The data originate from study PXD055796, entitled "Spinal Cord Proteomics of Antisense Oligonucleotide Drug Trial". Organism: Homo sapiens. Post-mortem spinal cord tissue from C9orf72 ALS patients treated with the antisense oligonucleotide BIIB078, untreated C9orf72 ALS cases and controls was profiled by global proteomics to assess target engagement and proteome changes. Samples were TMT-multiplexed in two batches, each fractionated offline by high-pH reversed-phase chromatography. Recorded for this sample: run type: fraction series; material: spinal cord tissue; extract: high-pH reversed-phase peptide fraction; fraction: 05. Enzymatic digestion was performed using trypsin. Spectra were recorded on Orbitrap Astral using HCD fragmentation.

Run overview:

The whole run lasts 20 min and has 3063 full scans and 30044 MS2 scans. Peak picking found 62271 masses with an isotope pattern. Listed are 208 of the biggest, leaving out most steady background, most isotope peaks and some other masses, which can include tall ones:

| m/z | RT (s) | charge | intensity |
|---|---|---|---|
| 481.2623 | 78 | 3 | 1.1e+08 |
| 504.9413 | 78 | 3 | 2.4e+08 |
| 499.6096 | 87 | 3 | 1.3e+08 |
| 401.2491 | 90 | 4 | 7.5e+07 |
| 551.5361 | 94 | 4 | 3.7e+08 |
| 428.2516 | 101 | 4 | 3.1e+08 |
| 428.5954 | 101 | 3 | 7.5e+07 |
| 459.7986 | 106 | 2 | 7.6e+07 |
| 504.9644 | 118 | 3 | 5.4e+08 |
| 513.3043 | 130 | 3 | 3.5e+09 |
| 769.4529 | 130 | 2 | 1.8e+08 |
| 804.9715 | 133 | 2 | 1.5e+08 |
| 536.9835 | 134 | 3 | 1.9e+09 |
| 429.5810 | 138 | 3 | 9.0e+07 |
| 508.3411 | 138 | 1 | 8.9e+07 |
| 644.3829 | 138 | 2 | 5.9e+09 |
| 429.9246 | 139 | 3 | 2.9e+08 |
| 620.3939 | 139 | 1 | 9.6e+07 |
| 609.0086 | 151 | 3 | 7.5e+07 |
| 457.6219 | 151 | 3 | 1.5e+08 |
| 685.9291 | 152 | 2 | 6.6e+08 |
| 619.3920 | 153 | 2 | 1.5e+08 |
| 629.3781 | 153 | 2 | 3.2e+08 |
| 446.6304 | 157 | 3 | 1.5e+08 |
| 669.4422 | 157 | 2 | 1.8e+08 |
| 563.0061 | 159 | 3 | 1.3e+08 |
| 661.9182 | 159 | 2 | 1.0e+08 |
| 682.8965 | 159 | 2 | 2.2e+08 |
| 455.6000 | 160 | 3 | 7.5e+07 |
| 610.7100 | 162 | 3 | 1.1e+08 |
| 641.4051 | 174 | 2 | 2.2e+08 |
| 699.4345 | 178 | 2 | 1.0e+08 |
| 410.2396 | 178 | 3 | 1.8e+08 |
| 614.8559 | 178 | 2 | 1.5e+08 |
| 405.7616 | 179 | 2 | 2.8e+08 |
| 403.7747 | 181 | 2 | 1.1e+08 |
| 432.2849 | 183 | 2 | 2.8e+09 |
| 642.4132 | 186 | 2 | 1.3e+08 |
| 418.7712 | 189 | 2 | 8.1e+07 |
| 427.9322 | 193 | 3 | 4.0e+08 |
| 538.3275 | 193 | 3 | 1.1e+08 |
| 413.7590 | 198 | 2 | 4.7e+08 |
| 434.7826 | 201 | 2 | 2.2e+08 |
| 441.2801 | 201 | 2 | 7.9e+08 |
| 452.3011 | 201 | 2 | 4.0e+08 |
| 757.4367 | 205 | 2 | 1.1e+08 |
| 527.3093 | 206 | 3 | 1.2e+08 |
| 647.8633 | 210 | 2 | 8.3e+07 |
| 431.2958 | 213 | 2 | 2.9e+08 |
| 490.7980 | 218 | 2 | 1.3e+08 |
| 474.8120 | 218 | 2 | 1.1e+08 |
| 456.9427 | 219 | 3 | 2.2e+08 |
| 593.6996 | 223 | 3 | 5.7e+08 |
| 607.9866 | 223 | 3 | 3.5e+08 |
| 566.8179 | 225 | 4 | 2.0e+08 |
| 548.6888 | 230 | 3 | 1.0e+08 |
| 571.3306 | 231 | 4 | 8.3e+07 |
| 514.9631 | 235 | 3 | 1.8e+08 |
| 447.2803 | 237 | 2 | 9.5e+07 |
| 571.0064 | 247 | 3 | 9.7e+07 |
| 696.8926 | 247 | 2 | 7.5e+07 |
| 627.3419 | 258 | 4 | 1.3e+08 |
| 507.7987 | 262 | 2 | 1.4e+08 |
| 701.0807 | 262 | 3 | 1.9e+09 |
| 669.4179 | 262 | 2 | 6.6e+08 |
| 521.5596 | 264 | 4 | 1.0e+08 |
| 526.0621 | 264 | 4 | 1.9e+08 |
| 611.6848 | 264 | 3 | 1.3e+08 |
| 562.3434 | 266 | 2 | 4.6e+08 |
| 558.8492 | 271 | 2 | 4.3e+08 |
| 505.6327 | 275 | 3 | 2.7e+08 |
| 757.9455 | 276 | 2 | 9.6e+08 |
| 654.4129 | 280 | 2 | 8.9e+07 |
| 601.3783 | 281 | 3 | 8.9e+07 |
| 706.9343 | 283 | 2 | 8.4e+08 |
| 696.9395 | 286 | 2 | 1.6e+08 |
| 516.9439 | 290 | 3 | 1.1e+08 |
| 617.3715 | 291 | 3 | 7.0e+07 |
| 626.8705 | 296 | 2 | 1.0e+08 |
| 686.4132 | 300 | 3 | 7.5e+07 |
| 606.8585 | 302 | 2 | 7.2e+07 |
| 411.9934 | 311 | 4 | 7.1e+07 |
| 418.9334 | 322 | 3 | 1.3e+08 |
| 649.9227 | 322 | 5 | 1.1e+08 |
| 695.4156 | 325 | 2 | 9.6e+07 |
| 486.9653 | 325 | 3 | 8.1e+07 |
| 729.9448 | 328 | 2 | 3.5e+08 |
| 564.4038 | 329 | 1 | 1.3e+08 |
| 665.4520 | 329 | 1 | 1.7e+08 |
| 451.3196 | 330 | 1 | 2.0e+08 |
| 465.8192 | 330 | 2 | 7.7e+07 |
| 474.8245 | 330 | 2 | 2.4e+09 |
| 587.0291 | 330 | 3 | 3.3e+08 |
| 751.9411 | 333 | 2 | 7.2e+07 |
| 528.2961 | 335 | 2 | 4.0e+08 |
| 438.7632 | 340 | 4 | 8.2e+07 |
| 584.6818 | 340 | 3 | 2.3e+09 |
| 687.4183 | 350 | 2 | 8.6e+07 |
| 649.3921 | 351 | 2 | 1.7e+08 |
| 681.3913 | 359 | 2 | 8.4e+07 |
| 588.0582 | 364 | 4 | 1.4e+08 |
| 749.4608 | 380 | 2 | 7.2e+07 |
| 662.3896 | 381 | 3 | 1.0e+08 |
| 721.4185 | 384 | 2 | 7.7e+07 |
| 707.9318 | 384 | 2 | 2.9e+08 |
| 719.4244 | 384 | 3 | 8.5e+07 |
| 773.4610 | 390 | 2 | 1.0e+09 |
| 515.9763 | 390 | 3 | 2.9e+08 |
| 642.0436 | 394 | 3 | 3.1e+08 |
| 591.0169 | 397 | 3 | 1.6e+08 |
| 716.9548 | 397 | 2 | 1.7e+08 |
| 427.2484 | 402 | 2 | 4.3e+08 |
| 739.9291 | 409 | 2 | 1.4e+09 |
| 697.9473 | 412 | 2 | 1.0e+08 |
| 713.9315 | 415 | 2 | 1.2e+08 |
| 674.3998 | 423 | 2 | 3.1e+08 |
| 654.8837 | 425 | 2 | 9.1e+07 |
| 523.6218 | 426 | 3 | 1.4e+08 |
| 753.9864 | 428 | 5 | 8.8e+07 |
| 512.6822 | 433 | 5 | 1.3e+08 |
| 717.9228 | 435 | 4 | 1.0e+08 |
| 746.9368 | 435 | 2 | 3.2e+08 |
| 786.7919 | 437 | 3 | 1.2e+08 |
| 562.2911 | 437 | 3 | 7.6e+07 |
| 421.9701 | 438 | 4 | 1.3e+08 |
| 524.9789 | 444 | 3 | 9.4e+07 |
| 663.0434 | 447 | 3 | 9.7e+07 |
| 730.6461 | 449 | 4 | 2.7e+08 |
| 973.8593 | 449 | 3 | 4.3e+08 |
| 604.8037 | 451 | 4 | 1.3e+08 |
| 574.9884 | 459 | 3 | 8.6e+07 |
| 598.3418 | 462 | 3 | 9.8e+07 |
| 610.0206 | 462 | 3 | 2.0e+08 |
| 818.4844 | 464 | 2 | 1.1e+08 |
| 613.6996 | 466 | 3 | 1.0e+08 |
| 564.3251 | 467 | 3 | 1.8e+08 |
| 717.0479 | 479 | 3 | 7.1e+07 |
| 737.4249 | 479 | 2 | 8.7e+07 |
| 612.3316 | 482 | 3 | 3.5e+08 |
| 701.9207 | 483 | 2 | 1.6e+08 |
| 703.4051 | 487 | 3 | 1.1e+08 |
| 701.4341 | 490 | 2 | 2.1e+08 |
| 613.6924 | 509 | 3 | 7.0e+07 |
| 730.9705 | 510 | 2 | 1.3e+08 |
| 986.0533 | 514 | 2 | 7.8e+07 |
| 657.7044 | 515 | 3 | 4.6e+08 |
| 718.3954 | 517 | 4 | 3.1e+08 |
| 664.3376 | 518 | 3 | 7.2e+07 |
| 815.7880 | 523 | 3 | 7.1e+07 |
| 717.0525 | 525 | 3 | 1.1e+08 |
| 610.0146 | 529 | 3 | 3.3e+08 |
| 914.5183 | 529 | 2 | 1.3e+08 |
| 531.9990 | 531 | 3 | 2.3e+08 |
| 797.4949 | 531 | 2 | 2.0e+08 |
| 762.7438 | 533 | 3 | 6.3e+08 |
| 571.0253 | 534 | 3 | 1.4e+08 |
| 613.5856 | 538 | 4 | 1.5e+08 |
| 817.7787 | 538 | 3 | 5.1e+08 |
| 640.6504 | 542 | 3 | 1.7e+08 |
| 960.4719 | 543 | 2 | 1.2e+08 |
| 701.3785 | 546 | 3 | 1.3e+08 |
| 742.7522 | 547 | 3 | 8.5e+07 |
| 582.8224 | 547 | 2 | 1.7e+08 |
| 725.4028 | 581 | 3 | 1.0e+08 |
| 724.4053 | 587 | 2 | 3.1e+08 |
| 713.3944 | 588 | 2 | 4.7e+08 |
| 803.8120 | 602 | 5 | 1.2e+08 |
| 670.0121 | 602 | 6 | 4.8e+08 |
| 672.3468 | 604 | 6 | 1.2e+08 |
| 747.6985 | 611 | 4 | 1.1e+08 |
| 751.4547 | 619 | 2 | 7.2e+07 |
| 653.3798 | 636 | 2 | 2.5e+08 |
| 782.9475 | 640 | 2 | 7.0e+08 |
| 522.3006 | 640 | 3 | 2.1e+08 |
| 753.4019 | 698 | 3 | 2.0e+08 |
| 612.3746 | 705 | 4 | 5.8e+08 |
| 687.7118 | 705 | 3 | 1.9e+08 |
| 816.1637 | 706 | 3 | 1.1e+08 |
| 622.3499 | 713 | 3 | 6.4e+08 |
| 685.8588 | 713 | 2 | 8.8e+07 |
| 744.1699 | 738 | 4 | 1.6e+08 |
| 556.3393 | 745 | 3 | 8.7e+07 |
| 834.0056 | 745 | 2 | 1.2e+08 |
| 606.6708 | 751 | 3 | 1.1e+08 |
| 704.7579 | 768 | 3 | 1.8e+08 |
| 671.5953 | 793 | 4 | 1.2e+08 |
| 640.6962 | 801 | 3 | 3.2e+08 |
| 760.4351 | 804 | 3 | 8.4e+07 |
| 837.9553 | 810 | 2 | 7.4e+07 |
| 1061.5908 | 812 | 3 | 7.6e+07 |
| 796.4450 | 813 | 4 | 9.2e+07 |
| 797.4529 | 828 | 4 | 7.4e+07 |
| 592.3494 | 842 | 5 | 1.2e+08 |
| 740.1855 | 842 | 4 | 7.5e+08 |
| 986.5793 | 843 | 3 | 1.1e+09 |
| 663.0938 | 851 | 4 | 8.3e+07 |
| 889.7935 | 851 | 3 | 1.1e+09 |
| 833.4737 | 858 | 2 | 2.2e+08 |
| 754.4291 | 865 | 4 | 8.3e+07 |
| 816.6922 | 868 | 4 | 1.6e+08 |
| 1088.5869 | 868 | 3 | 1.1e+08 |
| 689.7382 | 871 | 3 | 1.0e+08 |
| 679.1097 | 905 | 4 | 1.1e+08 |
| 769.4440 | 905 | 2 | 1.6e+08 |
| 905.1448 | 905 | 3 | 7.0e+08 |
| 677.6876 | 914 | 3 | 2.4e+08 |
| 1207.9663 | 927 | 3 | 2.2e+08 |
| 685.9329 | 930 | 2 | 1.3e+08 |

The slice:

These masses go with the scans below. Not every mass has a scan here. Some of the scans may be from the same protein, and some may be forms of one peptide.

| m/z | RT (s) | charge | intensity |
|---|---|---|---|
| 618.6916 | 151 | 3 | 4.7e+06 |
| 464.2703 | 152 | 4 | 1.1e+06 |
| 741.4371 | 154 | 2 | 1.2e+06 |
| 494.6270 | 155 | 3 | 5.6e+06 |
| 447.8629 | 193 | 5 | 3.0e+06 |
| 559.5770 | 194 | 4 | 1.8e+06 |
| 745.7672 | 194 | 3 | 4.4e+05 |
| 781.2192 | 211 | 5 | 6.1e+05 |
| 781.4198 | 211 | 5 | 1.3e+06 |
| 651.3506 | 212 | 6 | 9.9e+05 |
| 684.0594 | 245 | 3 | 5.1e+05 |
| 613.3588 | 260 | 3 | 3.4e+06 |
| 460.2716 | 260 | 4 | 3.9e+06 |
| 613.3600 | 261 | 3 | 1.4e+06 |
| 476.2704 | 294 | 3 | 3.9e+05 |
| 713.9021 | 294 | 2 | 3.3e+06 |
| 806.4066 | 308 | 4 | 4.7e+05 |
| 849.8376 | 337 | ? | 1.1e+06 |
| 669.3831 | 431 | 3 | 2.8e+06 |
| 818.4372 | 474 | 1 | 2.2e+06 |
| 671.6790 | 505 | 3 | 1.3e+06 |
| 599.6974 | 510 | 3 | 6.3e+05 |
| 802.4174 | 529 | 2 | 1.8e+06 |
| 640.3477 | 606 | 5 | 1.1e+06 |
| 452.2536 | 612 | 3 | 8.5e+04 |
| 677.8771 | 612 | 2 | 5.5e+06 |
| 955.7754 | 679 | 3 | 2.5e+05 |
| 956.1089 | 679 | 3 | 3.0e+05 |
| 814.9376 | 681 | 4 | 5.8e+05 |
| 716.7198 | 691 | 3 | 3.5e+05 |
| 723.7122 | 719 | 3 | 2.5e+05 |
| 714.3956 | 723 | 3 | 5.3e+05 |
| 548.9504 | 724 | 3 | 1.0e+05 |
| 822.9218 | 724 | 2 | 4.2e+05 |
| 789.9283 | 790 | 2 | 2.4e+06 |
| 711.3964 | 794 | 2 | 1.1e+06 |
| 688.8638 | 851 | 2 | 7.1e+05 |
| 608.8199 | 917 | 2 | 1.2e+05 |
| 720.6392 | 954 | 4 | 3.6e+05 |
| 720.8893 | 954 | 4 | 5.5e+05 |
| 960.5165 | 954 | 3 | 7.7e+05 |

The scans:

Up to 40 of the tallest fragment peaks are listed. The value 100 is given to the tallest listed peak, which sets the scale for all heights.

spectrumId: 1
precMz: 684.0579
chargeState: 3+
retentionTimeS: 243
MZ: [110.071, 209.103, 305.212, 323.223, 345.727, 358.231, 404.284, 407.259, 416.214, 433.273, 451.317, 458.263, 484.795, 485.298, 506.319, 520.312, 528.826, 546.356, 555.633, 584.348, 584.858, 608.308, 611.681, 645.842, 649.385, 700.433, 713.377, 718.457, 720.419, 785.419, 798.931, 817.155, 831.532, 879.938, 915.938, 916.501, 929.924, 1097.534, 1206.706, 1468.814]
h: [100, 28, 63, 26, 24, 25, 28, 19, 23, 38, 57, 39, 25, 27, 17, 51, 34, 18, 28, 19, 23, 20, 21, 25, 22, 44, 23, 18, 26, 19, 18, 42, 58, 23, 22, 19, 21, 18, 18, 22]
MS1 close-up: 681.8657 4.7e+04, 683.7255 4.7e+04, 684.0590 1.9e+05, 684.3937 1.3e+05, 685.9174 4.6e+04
Candidate: [+304.2071]-QIATLHAQVADM[+15.9949]K[+304.2071]
P(correct): 0.99
Protein: Myosin-9 (MYH9, P35579)
Fragment assignments: 451.317: y1 +K[+304.2071], 713.377: y3 +DM[+15.9949], 433.273: b1 +[+304.2071]-Q, 546.356: b2 +I, 831.532: b5 +ATL, 484.795: b6++ +H, 520.312: b7++ +A, 584.348: b8++ +Q, 649.385: y3-CH4SO, 720.419: y4-CH4SO, 700.433: b4-H2O, 110.071: imm. H, 305.212: tag ion, 485.298: b6++ 13C

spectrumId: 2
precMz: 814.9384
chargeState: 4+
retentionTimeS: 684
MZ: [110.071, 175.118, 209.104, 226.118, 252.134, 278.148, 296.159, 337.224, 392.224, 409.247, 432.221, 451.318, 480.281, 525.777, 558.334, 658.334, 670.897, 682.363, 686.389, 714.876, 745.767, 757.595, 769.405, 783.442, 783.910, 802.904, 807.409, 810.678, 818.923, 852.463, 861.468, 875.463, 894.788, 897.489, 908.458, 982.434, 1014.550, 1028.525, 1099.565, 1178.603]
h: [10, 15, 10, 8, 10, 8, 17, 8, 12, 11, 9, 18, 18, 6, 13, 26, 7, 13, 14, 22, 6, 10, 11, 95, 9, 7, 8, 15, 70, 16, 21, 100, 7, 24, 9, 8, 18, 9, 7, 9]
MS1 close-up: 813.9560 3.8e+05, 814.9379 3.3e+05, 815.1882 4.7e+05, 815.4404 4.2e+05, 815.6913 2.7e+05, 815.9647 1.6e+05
Candidate: [+304.2071]-C[+57.0215]ITELEQHLHAIPPTLAMNPQAQALR
P(correct): 0.99
Protein: CCR4-NOT transcription complex subunit 1 (CNOT1, A5YKK6)
Fragment assignments: 175.118: y1 +R, 558.334: y5, 686.389: y6 +Q, 783.442: y7 +P, 392.224: y7++, 897.489: y8 +N, 1028.525: y9 +M, 1099.565: y10 +A, 1178.603: b7, 658.334: b8++ +H, 714.876: b9++ +L, 818.923: b11++ +HA, 875.463: b12++ +I, 682.363: b15+++ +PPT, 810.678: parent-NH3++++, 209.104: internal HA, 226.118: internal PQ, 278.148: internal PPT-H2O, 296.159: internal PPT, 409.247: internal IPPT, 480.281: internal PPTLA, 110.071: imm. H

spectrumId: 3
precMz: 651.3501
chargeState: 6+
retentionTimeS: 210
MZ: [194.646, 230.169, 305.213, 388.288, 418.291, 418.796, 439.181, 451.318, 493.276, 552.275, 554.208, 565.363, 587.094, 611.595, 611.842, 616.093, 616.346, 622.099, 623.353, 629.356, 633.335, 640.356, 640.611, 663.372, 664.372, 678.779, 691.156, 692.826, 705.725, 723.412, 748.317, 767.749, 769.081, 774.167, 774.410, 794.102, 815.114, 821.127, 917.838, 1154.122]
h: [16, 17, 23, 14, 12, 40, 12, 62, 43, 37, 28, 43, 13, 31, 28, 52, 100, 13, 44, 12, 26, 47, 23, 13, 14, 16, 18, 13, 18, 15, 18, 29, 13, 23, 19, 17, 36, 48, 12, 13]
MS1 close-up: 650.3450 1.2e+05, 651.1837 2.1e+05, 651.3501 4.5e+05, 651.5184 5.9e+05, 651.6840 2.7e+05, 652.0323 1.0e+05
Candidate: [+304.2071]-K[+304.2071]VIQWC[+57.0215]THHK[+304.2071]DDPPPPEDDENK[+304.2071] isolated at M+1
P(correct): 0.40
Alternative assignments: something else (0.60)
Protein: S-phase kinase-associated protein 1 (SKP1, P63208), if the peptide is right
Fragment assignments: 451.318: y1 +K[+304.2071], 565.363: y2 +N, 418.796: b2++ +[+304.2071]-K[+304.2071]V, 821.127: b12+++, 305.213: tag ion

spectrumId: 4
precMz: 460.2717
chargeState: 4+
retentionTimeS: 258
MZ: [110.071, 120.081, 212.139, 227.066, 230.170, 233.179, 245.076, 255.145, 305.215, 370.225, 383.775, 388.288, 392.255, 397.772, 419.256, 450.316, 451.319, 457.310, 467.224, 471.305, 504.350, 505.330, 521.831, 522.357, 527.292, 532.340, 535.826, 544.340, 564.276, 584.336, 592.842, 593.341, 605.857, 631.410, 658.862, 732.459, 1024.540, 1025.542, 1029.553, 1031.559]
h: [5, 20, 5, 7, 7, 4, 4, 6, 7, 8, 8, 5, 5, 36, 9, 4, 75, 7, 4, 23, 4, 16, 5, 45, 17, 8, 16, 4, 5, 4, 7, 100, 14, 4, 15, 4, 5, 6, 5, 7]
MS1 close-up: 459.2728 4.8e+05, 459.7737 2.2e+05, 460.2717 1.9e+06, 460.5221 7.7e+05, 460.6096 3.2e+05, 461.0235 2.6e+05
Candidate: [+304.2071]-GK[+304.2071]FEDMAK[+304.2071]
P(correct): 0.99
Protein: High mobility group protein B1 (HMGB1, P09429) (or a close relative)
Fragment assignments: 451.319: y1 +K[+304.2071], 522.357: y2 +A, 397.772: b2++ +[+304.2071]-GK[+304.2071], 471.305: b3++ +F, 535.826: b4++ +E, 593.341: b5++ +D, 658.862: b6++ +M, 504.350: y2-H2O, 505.330: y2-NH3, 584.336: b5-H2O++, 227.066: internal ED-H2O, 245.076: internal ED, 120.081: imm. F, 305.215: tag ion

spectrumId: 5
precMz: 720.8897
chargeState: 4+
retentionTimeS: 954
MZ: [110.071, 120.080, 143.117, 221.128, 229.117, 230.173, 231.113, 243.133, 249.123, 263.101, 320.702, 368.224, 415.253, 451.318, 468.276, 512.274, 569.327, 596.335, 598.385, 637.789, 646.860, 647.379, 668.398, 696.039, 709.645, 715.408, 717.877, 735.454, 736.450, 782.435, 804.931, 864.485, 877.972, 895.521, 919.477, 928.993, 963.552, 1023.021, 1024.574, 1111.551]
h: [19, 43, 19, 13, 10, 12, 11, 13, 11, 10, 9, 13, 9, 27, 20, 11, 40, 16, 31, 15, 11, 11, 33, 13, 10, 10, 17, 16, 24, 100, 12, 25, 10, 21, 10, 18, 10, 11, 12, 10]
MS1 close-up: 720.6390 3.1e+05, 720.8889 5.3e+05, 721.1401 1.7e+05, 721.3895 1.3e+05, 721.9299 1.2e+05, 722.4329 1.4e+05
Candidate: [+304.2071]-YTVGGLETFDSLTDLVEHFK[+304.2071] isolated at M+1
P(correct): 0.99
Protein: Tyrosine-protein phosphatase non-receptor type 6 (PTPN6, P29350)
Fragment assignments: 451.318: y1 +K[+304.2071], 598.385: y2 +F, 735.454: y3 +H, 368.224: y3++, 864.485: y4 +E, 963.552: y5 +V, 596.335: y7++ +DL, 646.860: y8++ +T, 877.972: y12++, 468.276: b1 +[+304.2071]-Y, 569.327: b2 +T, 668.398: b3 +V, 782.435: b5 +GG, 895.521: b6 +L, 1024.574: b7 +E, 919.477: y13-H2O++, 221.128: internal TF-CO, 229.117: internal DL, 231.113: internal TF-H2O, 243.133: internal LE, 249.123: internal TF, 263.101: internal FD, 110.071: imm. H, 120.080: imm. F

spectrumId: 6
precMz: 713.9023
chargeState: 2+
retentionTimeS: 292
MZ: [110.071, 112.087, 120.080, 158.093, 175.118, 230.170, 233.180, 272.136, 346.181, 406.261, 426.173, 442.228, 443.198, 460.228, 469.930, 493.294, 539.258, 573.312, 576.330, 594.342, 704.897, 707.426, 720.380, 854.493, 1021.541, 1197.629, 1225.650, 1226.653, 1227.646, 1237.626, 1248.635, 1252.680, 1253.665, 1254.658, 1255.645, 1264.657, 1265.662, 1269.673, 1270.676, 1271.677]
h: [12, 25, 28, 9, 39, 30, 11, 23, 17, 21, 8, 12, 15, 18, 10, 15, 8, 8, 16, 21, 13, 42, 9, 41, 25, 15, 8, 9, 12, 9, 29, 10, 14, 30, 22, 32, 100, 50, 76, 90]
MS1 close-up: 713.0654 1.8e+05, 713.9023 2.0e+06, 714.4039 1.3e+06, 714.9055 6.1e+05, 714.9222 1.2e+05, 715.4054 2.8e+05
Candidate: [+304.2071]-TSTIFLNGNR
P(correct): 0.99
Protein: Tenascin-X (TNXB, P22105)
Fragment assignments: 175.118: y1 +R, 346.181: y3 +GN, 460.228: y4 +N, 573.312: y5 +L, 720.380: y6 +F, 1021.541: y9 +STI, 406.261: b1 +[+304.2071]-T, 493.294: b2 +S, 594.342: b3 +T, 707.426: b4 +I, 854.493: b5 +F, 1252.680: b9, 158.093: y1-NH3, 272.136: y2-NH3, 443.198: y4-NH3, 576.330: b3-H2O, 704.897: parent-H2O++, 112.087: imm. R-NH3, 120.080: imm. F

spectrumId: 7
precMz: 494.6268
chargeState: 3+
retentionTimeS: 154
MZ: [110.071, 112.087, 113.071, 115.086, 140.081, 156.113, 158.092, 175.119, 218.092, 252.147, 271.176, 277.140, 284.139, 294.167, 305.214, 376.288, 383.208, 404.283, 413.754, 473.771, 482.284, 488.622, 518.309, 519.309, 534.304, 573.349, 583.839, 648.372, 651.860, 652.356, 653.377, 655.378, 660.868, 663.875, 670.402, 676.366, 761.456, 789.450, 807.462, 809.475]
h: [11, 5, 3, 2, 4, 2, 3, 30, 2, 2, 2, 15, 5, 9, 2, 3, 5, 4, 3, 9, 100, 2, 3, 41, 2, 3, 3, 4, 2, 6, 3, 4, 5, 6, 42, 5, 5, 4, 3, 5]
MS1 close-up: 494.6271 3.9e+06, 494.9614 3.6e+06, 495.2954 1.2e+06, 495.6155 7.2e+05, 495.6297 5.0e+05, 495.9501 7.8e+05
Candidate: [+304.2071]-VDHRPWVLR
P(correct): 0.99
Protein: Contactin-associated protein 1 (CNTNAP1, P78357)
Fragment assignments: 175.119: y1 +R, 573.349: y4 +WVL, 670.402: y5 +P, 413.754: y6++ +R, 482.284: y7++ +H, 404.283: b1 +[+304.2071]-V, 519.309: b2 +D, 158.092: y1-NH3, 271.176: y2-NH3, 653.377: y5-NH3, 809.475: y6-NH3, 473.771: y7-NH3++, 376.288: a1, 488.622: parent-H2O+++, 284.139: internal PW, 294.167: internal HR, 383.208: internal PWV, 110.071: imm. H, 112.087: imm. R-NH3, 305.214: tag ion

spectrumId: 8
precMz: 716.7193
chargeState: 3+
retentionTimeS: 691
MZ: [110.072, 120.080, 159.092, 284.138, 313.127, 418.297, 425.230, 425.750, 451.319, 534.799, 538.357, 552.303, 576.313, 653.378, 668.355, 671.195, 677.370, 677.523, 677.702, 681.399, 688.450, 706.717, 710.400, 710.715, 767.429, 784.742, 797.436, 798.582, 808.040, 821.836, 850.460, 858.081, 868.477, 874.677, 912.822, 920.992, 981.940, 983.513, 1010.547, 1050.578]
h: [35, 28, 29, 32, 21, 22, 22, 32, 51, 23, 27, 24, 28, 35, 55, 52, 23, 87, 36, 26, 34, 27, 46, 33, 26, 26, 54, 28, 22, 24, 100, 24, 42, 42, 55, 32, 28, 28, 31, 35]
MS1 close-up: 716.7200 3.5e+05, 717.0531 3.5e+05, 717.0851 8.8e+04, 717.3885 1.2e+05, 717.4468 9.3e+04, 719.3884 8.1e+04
Candidate: [+304.2071]-FTDVTLSPWSGDSK[+304.2071]
P(correct): 0.99
Protein: Protein Aster-A (GRAMD1A, Q96CP6)
Fragment assignments: 451.319: y1 +K[+304.2071], 538.357: y2 +S, 653.378: y3 +D, 710.400: y4 +G, 797.436: y5 +S, 983.513: y6 +W, 668.355: b3 +[+304.2071]-FTD, 767.429: b4 +V, 868.477: b5 +T, 850.460: b5-H2O, 1050.578: b7-H2O, 710.715: parent-H2O+++, 284.138: internal PW, 120.080: imm. F, 159.092: imm. W

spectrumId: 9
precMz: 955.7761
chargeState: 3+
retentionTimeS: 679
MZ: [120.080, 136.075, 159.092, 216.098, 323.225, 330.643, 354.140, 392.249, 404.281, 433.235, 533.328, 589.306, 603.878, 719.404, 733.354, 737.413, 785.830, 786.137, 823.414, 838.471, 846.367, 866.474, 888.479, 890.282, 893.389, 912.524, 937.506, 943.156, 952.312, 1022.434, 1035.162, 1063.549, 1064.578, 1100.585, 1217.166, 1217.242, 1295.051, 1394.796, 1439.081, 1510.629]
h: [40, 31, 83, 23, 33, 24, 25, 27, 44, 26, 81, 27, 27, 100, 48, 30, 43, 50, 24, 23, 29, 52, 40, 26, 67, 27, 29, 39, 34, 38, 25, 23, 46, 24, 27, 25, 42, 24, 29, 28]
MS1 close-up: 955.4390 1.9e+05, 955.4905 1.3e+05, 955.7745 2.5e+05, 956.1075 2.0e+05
Candidate: [+304.2071]-VEWFAGSWSQC[+57.0215]SIEC[+57.0215]GSGTQQR isolated at M+1
P(correct): 0.90
Protein: Thrombospondin type-1 domain-containing protein 4 (THSD4, Q6ZMP0)
Fragment assignments: 589.306: y5, 733.354: y7 +GS, 893.389: y8 +C[+57.0215], 1022.434: y9 +E, 1510.629: y13, 404.281: b1 +[+304.2071]-V, 533.328: b2 +E, 719.404: b3 +W, 866.474: b4 +F, 937.506: b5 +A, 1063.549: b7-H2O, 838.471: a4, 216.098: internal SQ, 120.080: imm. F, 159.092: imm. W

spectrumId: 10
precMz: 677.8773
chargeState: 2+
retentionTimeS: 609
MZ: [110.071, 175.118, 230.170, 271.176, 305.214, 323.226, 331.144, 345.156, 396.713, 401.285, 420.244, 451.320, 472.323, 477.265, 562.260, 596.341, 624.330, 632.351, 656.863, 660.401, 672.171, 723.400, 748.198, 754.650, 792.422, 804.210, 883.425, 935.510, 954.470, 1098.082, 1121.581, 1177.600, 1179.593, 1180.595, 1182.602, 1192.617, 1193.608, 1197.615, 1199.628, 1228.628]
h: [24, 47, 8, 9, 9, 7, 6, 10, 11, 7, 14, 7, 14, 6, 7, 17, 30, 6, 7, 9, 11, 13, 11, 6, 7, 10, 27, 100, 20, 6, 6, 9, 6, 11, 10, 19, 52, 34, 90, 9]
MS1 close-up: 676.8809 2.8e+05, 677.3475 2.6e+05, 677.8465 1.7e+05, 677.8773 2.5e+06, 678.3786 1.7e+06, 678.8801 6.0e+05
Candidate: [+304.2071]-DGFVC[+57.0215]ALLR
P(correct): 0.99
Protein: Protein THEM6 (THEM6, Q8WUY1)
Fragment assignments: 175.118: y1 +R, 401.285: y3 +LL, 472.323: y4 +A, 632.351: y5 +C[+57.0215], 935.510: y8 +GFV, 420.244: b1 +[+304.2071]-D, 477.265: b2 +G, 624.330: b3 +F, 723.400: b4 +V, 883.425: b5 +C[+57.0215], 954.470: b6 +A, 271.176: y2-NH3, 596.341: a3, 331.144: internal VC[+57.0215]A, 345.156: internal C[+57.0215]AL, 305.214: tag ion

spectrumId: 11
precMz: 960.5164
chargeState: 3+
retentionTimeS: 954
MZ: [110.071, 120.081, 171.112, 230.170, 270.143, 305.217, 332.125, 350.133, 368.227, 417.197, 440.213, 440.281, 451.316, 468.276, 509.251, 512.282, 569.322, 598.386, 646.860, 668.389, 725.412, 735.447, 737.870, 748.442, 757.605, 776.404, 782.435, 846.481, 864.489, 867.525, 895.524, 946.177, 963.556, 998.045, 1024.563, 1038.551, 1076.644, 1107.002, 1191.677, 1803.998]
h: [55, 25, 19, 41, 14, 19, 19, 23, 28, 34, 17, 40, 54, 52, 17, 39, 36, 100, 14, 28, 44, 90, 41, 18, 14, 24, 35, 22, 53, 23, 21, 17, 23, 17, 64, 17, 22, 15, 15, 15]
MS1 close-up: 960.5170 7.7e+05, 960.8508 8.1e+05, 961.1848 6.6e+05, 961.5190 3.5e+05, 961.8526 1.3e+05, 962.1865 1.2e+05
Candidate: [+304.2071]-YTVGGLETFDSLTDLVEHFK[+304.2071]
P(correct): 0.99
Protein: Tyrosine-protein phosphatase non-receptor type 6 (PTPN6, P29350)
Fragment assignments: 451.316: y1 +K[+304.2071], 598.386: y2 +F, 735.447: y3 +H, 368.227: y3++, 864.489: y4 +E, 963.556: y5 +V, 1076.644: y6 +L, 1191.677: y7 +D, 646.860: y8++ +T, 468.276: b1 +[+304.2071]-Y, 569.322: b2 +T, 668.389: b3 +V, 725.412: b4 +G, 782.435: b5 +G, 895.524: b6 +L, 1024.563: b7 +E, 846.481: y4-H2O, 440.281: a1, 867.525: a6, 171.112: internal GL, 332.125: internal FDS-H2O, 350.133: internal FDS, 417.197: internal DSLT, 110.071: imm. H, 120.081: imm. F

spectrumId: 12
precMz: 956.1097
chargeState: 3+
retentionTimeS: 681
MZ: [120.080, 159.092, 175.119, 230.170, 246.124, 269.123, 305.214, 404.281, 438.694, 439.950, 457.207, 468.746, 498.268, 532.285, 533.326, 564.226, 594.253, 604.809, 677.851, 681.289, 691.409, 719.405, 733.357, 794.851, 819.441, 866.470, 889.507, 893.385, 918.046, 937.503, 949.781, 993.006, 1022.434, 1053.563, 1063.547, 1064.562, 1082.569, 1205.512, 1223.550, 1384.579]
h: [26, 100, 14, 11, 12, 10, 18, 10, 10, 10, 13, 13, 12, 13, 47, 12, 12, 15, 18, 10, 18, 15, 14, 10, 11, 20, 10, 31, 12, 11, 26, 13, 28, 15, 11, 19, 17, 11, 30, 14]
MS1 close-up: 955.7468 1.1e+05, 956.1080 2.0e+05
Candidate: [+304.2071]-VEWFAGSWSQC[+57.0215]SIEC[+57.0215]GSGTQQR isolated at M+2
P(correct): 0.90
Protein: Thrombospondin type-1 domain-containing protein 4 (THSD4, Q6ZMP0)
Fragment assignments: 175.119: y1 +R, 532.285: y4 +TQQ, 733.357: y7 +GSG, 893.385: y8 +C[+57.0215], 1022.434: y9 +E, 404.281: b1 +[+304.2071]-V, 533.326: b2 +E, 719.405: b3 +W, 866.470: b4 +F, 937.503: b5 +A, 1205.512: y11-NH3, 1063.547: b7-H2O, 691.409: a3, 120.080: imm. F, 159.092: imm. W, 305.214: tag ion

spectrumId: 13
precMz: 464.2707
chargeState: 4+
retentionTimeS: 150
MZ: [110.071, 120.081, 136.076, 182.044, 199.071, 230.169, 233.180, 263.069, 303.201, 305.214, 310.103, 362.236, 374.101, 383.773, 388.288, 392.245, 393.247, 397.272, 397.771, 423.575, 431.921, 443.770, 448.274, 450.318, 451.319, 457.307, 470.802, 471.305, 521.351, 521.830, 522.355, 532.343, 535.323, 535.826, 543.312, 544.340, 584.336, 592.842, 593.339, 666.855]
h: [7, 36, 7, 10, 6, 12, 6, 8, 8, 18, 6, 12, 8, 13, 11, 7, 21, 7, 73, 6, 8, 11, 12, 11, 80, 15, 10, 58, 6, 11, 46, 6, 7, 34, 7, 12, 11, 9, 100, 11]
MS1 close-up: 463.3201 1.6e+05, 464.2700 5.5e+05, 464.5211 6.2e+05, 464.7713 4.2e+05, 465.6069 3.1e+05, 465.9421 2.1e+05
Compared with scan 4, the neutral mass is about 16.00 Da heavier. Shared peaks include scan 4's b2++, b3++, b4++, b5++, y1 and y2. Shifted by that mass, divided by the ion's charge: that scan's b6++ to 666.855.
Candidate: [+304.2071]-GK[+304.2071]FEDM[+15.9949]AK[+304.2071]
P(correct): 0.99
Protein: High mobility group protein B1 (HMGB1, P09429) (or a close relative)
Fragment assignments: 451.319: y1 +K[+304.2071], 522.355: y2 +A, 362.236: b1 +[+304.2071]-G, 397.771: b2++ +K[+304.2071], 471.305: b3++ +F, 535.826: b4++ +E, 593.339: b5++ +D, 666.855: b6++ +M[+15.9949], 584.336: b5-H2O++, 263.069: internal DM[+15.9949], 120.081: imm. F, 305.214: tag ion

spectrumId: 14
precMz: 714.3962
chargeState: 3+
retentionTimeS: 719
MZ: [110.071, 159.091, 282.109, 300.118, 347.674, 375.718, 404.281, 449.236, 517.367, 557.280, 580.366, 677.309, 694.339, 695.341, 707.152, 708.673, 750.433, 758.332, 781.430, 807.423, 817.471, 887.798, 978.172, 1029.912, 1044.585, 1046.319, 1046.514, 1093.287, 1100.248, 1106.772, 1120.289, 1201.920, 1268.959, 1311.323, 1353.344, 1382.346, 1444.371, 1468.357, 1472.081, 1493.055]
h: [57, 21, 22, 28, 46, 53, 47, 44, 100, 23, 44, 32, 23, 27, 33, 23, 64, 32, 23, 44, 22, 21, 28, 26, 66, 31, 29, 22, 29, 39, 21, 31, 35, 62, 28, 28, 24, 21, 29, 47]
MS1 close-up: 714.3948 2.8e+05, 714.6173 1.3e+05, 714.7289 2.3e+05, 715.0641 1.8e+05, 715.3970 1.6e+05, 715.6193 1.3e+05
Candidate: [+304.2071]-VLPSDLDLLLHM[+15.9949]NNAR
P(correct): 0.45
Alternative assignments: something else (0.55)
Protein: Protein THEM6 (THEM6, Q8WUY1), if the peptide is right
Fragment assignments: 758.332: y6, 404.281: b1 +[+304.2071]-V, 517.367: b2 +L, 1044.585: b7, 557.280: y5-CH4SO, 694.339: y6-CH4SO, 807.423: y7-CH4SO, 282.109: internal PSD-H2O, 300.118: internal PSD, 110.071: imm. H

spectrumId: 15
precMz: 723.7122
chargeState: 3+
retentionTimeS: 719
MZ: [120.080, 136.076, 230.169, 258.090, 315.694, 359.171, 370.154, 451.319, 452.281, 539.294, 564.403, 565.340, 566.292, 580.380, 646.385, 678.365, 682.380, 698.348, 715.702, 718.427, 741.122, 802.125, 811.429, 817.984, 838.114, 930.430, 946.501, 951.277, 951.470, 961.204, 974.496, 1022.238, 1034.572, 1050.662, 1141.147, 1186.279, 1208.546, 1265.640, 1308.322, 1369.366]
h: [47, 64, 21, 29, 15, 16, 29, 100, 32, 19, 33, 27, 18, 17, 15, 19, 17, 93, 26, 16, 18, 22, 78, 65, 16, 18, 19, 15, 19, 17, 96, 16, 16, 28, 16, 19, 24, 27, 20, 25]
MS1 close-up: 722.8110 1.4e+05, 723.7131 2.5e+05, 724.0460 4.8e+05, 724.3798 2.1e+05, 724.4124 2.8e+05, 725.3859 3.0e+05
Candidate: [+304.2071]-FMDLYPC[+57.0215]SASELK[+304.2071]
P(correct): 0.99
Protein: Cleavage stimulation factor subunit 3 (CSTF3, Q12996)
Fragment assignments: 451.319: y1 +K[+304.2071], 564.403: y2 +L, 452.281: b1 +[+304.2071]-F, 698.348: b3 +MD, 811.429: b4 +L, 974.496: b5 +Y, 946.501: a5, 258.090: internal PC[+57.0215], 120.080: imm. F, 136.076: imm. Y

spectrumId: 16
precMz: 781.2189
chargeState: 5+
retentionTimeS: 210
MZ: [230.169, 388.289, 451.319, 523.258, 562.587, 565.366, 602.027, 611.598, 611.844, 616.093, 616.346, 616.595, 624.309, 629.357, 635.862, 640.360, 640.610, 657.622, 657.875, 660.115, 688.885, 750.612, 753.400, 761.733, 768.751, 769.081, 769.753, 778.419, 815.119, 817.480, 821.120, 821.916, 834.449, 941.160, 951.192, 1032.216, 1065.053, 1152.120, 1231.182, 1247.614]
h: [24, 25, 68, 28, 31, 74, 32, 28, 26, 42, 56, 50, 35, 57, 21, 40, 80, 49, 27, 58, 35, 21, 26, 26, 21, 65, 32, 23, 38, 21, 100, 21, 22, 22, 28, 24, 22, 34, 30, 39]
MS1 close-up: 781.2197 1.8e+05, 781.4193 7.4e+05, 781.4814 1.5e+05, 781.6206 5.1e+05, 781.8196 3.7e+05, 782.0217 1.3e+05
Candidate: [+304.2071]-K[+304.2071]VIQWC[+57.0215]THHK[+304.2071]DDPPPPEDDENK[+304.2071]
P(correct): 0.60
Alternative assignments: something else (0.40)
Protein: S-phase kinase-associated protein 1 (SKP1, P63208), if the peptide is right
Fragment assignments: 451.319: y1 +K[+304.2071], 565.366: y2 +N, 1247.614: y8, 624.309: y8++, 1231.182: b12++, 821.120: b12+++

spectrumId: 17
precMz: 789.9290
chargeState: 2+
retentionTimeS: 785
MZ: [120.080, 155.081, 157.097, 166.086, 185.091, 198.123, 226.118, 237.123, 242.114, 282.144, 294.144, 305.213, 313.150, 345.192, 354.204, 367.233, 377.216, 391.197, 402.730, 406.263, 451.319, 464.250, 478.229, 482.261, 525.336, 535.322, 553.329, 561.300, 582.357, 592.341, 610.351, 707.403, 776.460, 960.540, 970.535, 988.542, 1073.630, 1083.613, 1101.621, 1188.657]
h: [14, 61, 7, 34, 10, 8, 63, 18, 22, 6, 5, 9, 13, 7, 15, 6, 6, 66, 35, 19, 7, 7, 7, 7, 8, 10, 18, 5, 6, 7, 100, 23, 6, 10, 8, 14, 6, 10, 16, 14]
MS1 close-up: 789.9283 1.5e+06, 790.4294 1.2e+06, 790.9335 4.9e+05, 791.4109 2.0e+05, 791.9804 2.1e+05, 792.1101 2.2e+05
Candidate: [+304.2071]-TFGPPPSLSPGAF
P(correct): 0.99
Protein: Peripherin (PRPH, P41219)
Fragment assignments: 166.086: y1 +F, 237.123: y2 +A, 294.144: y3 +G, 391.197: y4 +P, 478.229: y5 +S, 406.263: b1 +[+304.2071]-T, 553.329: b2 +F, 610.351: b3 +G, 707.403: b4 +P, 988.542: b7 +PPS, 1101.621: b8 +L, 1188.657: b9 +S, 535.322: b2-H2O, 592.341: b3-H2O, 970.535: b7-H2O, 1083.613: b8-H2O, 525.336: a2, 582.357: a3, 960.540: a7, 1073.630: a8, 155.081: internal GP, 157.097: internal PS-CO, 185.091: internal PS, 226.118: internal PGA, 242.114: internal SPG, 282.144: internal PPS, 313.150: internal SPGA, 482.261: internal PPSLS, 120.080: imm. F, 305.213: tag ion

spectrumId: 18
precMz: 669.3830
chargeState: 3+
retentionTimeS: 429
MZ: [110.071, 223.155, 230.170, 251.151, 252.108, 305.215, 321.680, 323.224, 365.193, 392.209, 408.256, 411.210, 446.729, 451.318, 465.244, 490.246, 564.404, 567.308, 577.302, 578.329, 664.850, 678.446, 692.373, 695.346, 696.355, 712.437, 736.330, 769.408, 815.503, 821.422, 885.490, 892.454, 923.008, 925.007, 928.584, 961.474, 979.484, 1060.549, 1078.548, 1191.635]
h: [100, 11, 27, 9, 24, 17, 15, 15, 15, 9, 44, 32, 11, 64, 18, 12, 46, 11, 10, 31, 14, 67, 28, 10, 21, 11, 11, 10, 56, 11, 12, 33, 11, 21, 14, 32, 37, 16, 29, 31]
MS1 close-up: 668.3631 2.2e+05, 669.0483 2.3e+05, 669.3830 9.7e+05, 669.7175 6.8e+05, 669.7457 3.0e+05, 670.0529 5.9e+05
Candidate: [+304.2071]-C[+57.0215]LNEASVLHNLK[+304.2071]
P(correct): 0.99
Protein: Myosin-9 (MYH9, P35579) (or a close relative)
Fragment assignments: 451.318: y1 +K[+304.2071], 564.404: y2 +L, 678.446: y3 +N, 815.503: y4 +H, 408.256: y4++, 928.584: y5 +L, 465.244: b1 +[+304.2071]-C[+57.0215], 578.329: b2 +L, 692.373: b3 +N, 821.422: b4 +E, 892.454: b5 +A, 979.484: b6 +S, 1078.548: b7 +V, 1191.635: b8 +L, 664.850: b9++ +H, 961.474: b6-H2O, 1060.549: b7-H2O, 769.408: b11-H2O++, 223.155: internal LH-CO, 251.151: internal LH, 252.108: internal HN, 365.193: internal LHN, 110.071: imm. H, 305.215: tag ion

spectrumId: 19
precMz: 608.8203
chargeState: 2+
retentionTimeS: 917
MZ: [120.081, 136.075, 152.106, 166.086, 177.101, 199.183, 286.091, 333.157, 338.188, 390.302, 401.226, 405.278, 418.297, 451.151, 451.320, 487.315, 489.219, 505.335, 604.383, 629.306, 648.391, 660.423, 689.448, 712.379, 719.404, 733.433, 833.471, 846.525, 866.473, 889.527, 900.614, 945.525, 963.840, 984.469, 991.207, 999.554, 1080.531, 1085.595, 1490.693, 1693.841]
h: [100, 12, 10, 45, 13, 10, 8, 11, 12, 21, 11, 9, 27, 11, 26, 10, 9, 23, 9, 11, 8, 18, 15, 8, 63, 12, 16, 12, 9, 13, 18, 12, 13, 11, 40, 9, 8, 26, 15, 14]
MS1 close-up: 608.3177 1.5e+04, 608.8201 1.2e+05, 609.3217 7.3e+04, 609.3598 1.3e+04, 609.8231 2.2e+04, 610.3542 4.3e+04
Candidate: [+304.2071]-LWDFQGF
P(correct): 0.95
Protein: Platelet-activating factor acetylhydrolase IB subunit beta (PAFAH1B1, P43034)
Fragment assignments: 166.086: y1 +F, 418.297: b1 +[+304.2071]-L, 604.383: b2 +W, 719.404: b3 +D, 866.473: b4 +F, 333.157: y3-H2O, 390.302: a1, 120.081: imm. F

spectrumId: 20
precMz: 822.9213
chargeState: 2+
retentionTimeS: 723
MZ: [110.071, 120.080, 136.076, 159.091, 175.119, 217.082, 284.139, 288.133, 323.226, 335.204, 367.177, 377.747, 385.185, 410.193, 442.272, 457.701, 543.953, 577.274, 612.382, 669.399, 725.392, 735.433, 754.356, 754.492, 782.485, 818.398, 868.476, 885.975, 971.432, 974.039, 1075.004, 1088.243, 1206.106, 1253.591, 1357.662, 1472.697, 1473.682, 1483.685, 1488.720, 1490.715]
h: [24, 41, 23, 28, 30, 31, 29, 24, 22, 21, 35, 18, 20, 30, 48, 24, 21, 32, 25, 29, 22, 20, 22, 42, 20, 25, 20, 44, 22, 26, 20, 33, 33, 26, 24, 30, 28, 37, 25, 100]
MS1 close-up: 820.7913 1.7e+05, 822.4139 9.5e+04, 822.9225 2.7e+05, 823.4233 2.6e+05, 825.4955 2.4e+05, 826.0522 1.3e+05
Candidate: [+304.2071]-SWFLTEWSER
P(correct): 0.90
Protein: Thrombospondin type-1 domain-containing protein 4 (THSD4, Q6ZMP0)
Fragment assignments: 175.119: y1 +R, 577.274: y4 +WSE, 1253.591: y9, 725.392: b3 +[+304.2071]-SWF, 120.080: imm. F, 159.091: imm. W

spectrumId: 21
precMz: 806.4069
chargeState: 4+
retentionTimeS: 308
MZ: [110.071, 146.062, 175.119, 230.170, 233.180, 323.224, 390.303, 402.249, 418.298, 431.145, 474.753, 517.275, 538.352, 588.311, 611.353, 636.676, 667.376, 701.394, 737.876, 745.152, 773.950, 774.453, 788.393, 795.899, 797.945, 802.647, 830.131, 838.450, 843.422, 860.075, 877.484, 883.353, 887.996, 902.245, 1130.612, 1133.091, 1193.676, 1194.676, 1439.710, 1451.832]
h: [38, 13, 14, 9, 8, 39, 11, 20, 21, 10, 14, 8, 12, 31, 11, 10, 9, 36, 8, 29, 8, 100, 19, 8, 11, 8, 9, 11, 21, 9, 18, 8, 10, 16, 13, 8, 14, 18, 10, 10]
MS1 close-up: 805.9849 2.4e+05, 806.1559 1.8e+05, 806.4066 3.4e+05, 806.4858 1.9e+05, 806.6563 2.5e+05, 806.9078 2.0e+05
Candidate: no confident match

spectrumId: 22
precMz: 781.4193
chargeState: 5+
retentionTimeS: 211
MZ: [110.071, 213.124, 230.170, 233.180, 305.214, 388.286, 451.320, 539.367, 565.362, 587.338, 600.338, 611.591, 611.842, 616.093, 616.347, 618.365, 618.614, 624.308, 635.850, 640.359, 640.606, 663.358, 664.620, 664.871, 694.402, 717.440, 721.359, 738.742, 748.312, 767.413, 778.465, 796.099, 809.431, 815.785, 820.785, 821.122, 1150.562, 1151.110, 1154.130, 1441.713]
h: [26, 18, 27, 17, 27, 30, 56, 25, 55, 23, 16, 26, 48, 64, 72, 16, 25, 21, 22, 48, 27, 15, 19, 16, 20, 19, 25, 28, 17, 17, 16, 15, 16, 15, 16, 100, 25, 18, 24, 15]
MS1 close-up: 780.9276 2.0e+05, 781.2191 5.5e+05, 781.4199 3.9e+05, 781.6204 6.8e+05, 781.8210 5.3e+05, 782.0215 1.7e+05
Candidate: [+304.2071]-K[+304.2071]VIQWC[+57.0215]THHK[+304.2071]DDPPPPEDDENK[+304.2071] isolated at M+1
P(correct): 0.90
Protein: S-phase kinase-associated protein 1 (SKP1, P63208)
Fragment assignments: 451.320: y1 +K[+304.2071], 565.362: y2 +N, 694.402: y3 +E, 809.431: y4 +D, 1150.562: y7 +PED, 624.308: y8++ +P, 1441.713: y10 +PP, 721.359: y10++, 539.367: b4++, 600.338: b9+++, 821.122: b12+++ +K[+304.2071]DD, 663.358: internal K[+304.2071]DD, 110.071: imm. H, 305.214: tag ion

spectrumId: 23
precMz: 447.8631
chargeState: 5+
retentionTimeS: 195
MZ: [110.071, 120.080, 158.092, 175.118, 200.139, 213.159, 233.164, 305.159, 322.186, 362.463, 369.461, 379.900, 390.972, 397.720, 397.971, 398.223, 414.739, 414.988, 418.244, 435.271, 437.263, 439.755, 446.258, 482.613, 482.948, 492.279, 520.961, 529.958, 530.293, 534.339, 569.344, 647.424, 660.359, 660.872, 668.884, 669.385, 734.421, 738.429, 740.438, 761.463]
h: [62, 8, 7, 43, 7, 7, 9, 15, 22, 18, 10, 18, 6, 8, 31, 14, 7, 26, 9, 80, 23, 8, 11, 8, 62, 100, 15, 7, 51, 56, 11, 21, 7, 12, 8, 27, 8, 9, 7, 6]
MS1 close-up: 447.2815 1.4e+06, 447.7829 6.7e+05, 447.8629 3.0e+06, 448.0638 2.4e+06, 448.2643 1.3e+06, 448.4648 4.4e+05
Candidate: [+304.2071]-K[+304.2071]REDAEHNLVLFR
P(correct): 0.99
Protein: Peripherin (PRPH, P41219)
Fragment assignments: 175.118: y1 +R, 322.186: y2 +F, 435.271: y3 +L, 534.339: y4 +V, 647.424: y5 +L, 761.463: y6 +N, 569.344: b4++, 379.900: b4+++, 669.385: b6++ +AE, 492.279: b7+++ +H, 530.293: b8+++ +N, 158.092: y1-NH3, 305.159: y2-NH3, 418.244: y3-NH3, 660.872: b6-NH3++, 213.159: internal LV, 110.071: imm. H, 120.080: imm. F

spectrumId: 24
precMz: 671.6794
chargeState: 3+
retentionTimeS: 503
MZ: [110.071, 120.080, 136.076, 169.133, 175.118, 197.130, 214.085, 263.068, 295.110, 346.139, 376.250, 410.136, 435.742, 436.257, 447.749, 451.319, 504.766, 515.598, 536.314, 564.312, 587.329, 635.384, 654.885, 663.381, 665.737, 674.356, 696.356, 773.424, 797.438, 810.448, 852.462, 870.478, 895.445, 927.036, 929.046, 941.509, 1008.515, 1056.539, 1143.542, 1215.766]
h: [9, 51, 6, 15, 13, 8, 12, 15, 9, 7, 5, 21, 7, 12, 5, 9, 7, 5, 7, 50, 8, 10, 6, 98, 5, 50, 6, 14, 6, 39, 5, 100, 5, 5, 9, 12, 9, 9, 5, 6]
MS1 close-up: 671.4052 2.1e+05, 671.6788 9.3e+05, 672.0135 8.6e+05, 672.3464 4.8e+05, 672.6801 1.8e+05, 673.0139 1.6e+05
Candidate: [+304.2071]-MGAVFM[+15.9949]DAPVSGGVGAAR
P(correct): 0.99
Protein: 3-hydroxyisobutyrate dehydrogenase, mitochondrial (HIBADH, P31937)
Fragment assignments: 175.118: y1 +R, 587.329: y7, 674.356: y8 +S, 773.424: y9 +V, 870.478: y10 +P, 435.742: y10++, 941.509: y11 +A, 1056.539: y12 +D, 436.257: b1 +[+304.2071]-M, 564.312: b3 +GA, 663.381: b4 +V, 810.448: b5 +F, 1143.542: b8 +M[+15.9949]DA, 852.462: y10-H2O, 1008.515: b7-CH4SO, 536.314: a3, 635.384: a4, 169.133: internal PV-CO, 197.130: internal PV, 263.068: internal M[+15.9949]D, 295.110: internal FM[+15.9949], 410.136: internal FM[+15.9949]D, 120.080: imm. F

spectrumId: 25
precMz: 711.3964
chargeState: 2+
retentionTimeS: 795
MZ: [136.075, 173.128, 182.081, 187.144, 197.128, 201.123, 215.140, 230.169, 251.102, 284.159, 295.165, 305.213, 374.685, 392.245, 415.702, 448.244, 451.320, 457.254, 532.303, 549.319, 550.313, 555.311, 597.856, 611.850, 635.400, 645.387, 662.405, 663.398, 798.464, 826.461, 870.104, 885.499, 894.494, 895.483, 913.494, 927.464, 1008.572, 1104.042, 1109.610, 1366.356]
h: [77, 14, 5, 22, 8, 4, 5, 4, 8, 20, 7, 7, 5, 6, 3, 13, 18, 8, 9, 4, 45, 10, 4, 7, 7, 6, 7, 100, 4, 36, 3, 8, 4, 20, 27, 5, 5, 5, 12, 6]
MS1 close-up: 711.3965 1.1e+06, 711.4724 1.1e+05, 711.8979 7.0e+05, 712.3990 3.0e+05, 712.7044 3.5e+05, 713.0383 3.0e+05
Candidate: [+304.2071]-SGTLYSLTLY
P(correct): 0.99
Protein: Tenascin-X (TNXB, P22105) (or a close relative)
Fragment assignments: 182.081: y1 +Y, 295.165: y2 +L, 392.245: b1 +[+304.2071]-S, 550.313: b3 +GT, 663.398: b4 +L, 826.461: b5 +Y, 913.494: b6 +S, 532.303: b3-H2O, 645.387: b4-H2O, 895.483: b6-H2O, 1008.572: b7-H2O, 1109.610: b8-H2O, 635.400: a4, 798.464: a5, 885.499: a6, 173.128: internal SL-CO, 187.144: internal TL-CO, 197.128: internal TL-H2O, 201.123: internal SL, 215.140: internal TL, 251.102: internal YS, 136.075: imm. Y, 305.213: tag ion

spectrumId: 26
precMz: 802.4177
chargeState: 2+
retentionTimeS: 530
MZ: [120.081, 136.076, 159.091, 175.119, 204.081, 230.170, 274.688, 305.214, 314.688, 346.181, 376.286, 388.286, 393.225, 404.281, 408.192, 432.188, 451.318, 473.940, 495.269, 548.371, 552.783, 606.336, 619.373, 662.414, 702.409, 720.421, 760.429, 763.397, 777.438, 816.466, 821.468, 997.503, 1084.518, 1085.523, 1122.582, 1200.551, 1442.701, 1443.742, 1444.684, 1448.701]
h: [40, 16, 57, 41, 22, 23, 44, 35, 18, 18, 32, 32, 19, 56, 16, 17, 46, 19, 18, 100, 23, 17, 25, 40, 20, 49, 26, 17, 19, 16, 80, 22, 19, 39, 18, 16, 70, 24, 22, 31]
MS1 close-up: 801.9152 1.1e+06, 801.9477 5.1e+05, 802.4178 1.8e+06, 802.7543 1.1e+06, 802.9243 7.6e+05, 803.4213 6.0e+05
Candidate: [+304.2071]-VDSWTPFYQR isolated at M+1
P(correct): 0.60
Alternative assignments: something else (0.40)
Protein: Contactin-associated protein 1 (CNTNAP1, P78357), if the peptide is right
Fragment assignments: 175.119: y1 +R, 1084.518: y8, 404.281: b1 +[+304.2071]-V, 606.336: b3 +DS, 376.286: a1, 408.192: internal PFY, 120.081: imm. F, 136.076: imm. Y, 159.091: imm. W, 305.214: tag ion, 1085.523: y8 13C

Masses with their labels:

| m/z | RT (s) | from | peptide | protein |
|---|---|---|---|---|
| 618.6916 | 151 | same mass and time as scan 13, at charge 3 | [+304.2071]-GK[+304.2071]FEDM[+15.9949]AK[+304.2071] | HMGB1 (or a close relative) |
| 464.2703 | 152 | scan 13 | [+304.2071]-GK[+304.2071]FEDM[+15.9949]AK[+304.2071] | HMGB1 (or a close relative) |
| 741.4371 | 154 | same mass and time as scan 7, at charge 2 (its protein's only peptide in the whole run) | [+304.2071]-VDHRPWVLR | CNTNAP1 (rests on one peptide) |
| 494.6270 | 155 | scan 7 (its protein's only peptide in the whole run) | [+304.2071]-VDHRPWVLR | CNTNAP1 (rests on one peptide) |
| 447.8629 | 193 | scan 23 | [+304.2071]-K[+304.2071]REDAEHNLVLFR | PRPH |
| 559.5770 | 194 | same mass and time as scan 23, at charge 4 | [+304.2071]-K[+304.2071]REDAEHNLVLFR | PRPH |
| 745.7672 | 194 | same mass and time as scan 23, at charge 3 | [+304.2071]-K[+304.2071]REDAEHNLVLFR | PRPH |
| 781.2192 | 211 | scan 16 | [+304.2071]-K[+304.2071]VIQWC[+57.0215]THHK[+304.2071]DDPPPPEDDENK[+304.2071] (uncertain) | SKP1, if the peptide is right |
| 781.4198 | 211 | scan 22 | [+304.2071]-K[+304.2071]VIQWC[+57.0215]THHK[+304.2071]DDPPPPEDDENK[+304.2071] isolated at M+1 | SKP1 |
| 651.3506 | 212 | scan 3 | [+304.2071]-K[+304.2071]VIQWC[+57.0215]THHK[+304.2071]DDPPPPEDDENK[+304.2071] isolated at M+1 (only a guess) | SKP1, if the peptide is right |
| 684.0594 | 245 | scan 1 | [+304.2071]-QIATLHAQVADM[+15.9949]K[+304.2071] | MYH9 |
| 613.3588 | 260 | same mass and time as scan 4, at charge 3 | [+304.2071]-GK[+304.2071]FEDMAK[+304.2071] | HMGB1 (or a close relative) |
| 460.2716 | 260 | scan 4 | [+304.2071]-GK[+304.2071]FEDMAK[+304.2071] | HMGB1 (or a close relative) |
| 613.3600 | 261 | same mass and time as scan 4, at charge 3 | [+304.2071]-GK[+304.2071]FEDMAK[+304.2071] | HMGB1 (or a close relative) |
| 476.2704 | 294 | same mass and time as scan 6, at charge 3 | [+304.2071]-TSTIFLNGNR | TNXB |
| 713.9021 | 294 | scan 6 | [+304.2071]-TSTIFLNGNR | TNXB |
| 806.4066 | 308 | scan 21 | unlabelled | - |
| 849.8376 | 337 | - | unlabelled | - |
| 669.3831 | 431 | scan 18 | [+304.2071]-C[+57.0215]LNEASVLHNLK[+304.2071] | MYH9 (or a close relative) |
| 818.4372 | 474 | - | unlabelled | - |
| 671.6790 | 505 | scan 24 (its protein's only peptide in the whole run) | [+304.2071]-MGAVFM[+15.9949]DAPVSGGVGAAR | HIBADH (rests on one peptide) |
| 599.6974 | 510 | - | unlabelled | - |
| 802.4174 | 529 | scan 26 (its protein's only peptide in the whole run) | [+304.2071]-VDSWTPFYQR isolated at M+1 (uncertain) | CNTNAP1, if the peptide is right (rests on one peptide) |
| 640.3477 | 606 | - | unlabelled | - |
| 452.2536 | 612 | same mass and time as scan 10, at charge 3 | [+304.2071]-DGFVC[+57.0215]ALLR | THEM6 |
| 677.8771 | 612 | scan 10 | [+304.2071]-DGFVC[+57.0215]ALLR | THEM6 |
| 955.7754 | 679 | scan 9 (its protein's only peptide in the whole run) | [+304.2071]-VEWFAGSWSQC[+57.0215]SIEC[+57.0215]GSGTQQR isolated at M+1 | THSD4 (rests on one peptide) |
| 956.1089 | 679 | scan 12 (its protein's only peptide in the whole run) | [+304.2071]-VEWFAGSWSQC[+57.0215]SIEC[+57.0215]GSGTQQR isolated at M+2 | THSD4 (rests on one peptide) |
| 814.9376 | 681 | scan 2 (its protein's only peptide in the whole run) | [+304.2071]-C[+57.0215]ITELEQHLHAIPPTLAMNPQAQALR | CNOT1 (rests on one peptide) |
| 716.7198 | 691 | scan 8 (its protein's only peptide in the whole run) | [+304.2071]-FTDVTLSPWSGDSK[+304.2071] | GRAMD1A (rests on one peptide) |
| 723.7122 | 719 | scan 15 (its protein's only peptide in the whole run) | [+304.2071]-FMDLYPC[+57.0215]SASELK[+304.2071] | CSTF3 (rests on one peptide) |
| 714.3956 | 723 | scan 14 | [+304.2071]-VLPSDLDLLLHM[+15.9949]NNAR (only a guess) | THEM6, if the peptide is right |
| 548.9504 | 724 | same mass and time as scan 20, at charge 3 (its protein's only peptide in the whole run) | [+304.2071]-SWFLTEWSER | THSD4 (rests on one peptide) |
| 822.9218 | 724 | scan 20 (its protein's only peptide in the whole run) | [+304.2071]-SWFLTEWSER | THSD4 (rests on one peptide) |
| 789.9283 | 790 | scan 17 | [+304.2071]-TFGPPPSLSPGAF | PRPH |
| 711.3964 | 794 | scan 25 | [+304.2071]-SGTLYSLTLY | TNXB (or a close relative) |
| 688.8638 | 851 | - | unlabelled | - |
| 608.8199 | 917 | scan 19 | [+304.2071]-LWDFQGF | PAFAH1B1 |
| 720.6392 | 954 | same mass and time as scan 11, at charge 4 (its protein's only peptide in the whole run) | [+304.2071]-YTVGGLETFDSLTDLVEHFK[+304.2071] | PTPN6 (rests on one peptide) |
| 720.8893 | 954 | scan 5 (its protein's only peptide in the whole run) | [+304.2071]-YTVGGLETFDSLTDLVEHFK[+304.2071] isolated at M+1 | PTPN6 (rests on one peptide) |
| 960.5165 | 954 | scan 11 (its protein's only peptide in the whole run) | [+304.2071]-YTVGGLETFDSLTDLVEHFK[+304.2071] | PTPN6 (rests on one peptide) |

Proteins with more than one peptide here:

- Scans 1 and 18: 2 peptides of Myosin-9 (MYH9, P35579). These scans cover residues 91-102 and 1358-1370 of its 1960 residues. 1 of the peptides could also come from a close relative.
- Scans 6 and 25: 2 peptides of Tenascin-X (TNXB, P22105). These scans cover residues 3725-3734 and 4043-4052 of its 4244 residues. 1 of the peptides could also come from a close relative.
- Scans 9, 12 and 20: 2 peptides of Thrombospondin type-1 domain-containing protein 4 (THSD4, Q6ZMP0). These scans cover residues 796-805 and 854-875 of its 1018 residues.
- Scans 17 and 23: 2 peptides of Peripherin (PRPH, P41219). These scans cover residues 20-32 and 189-201 of its 470 residues.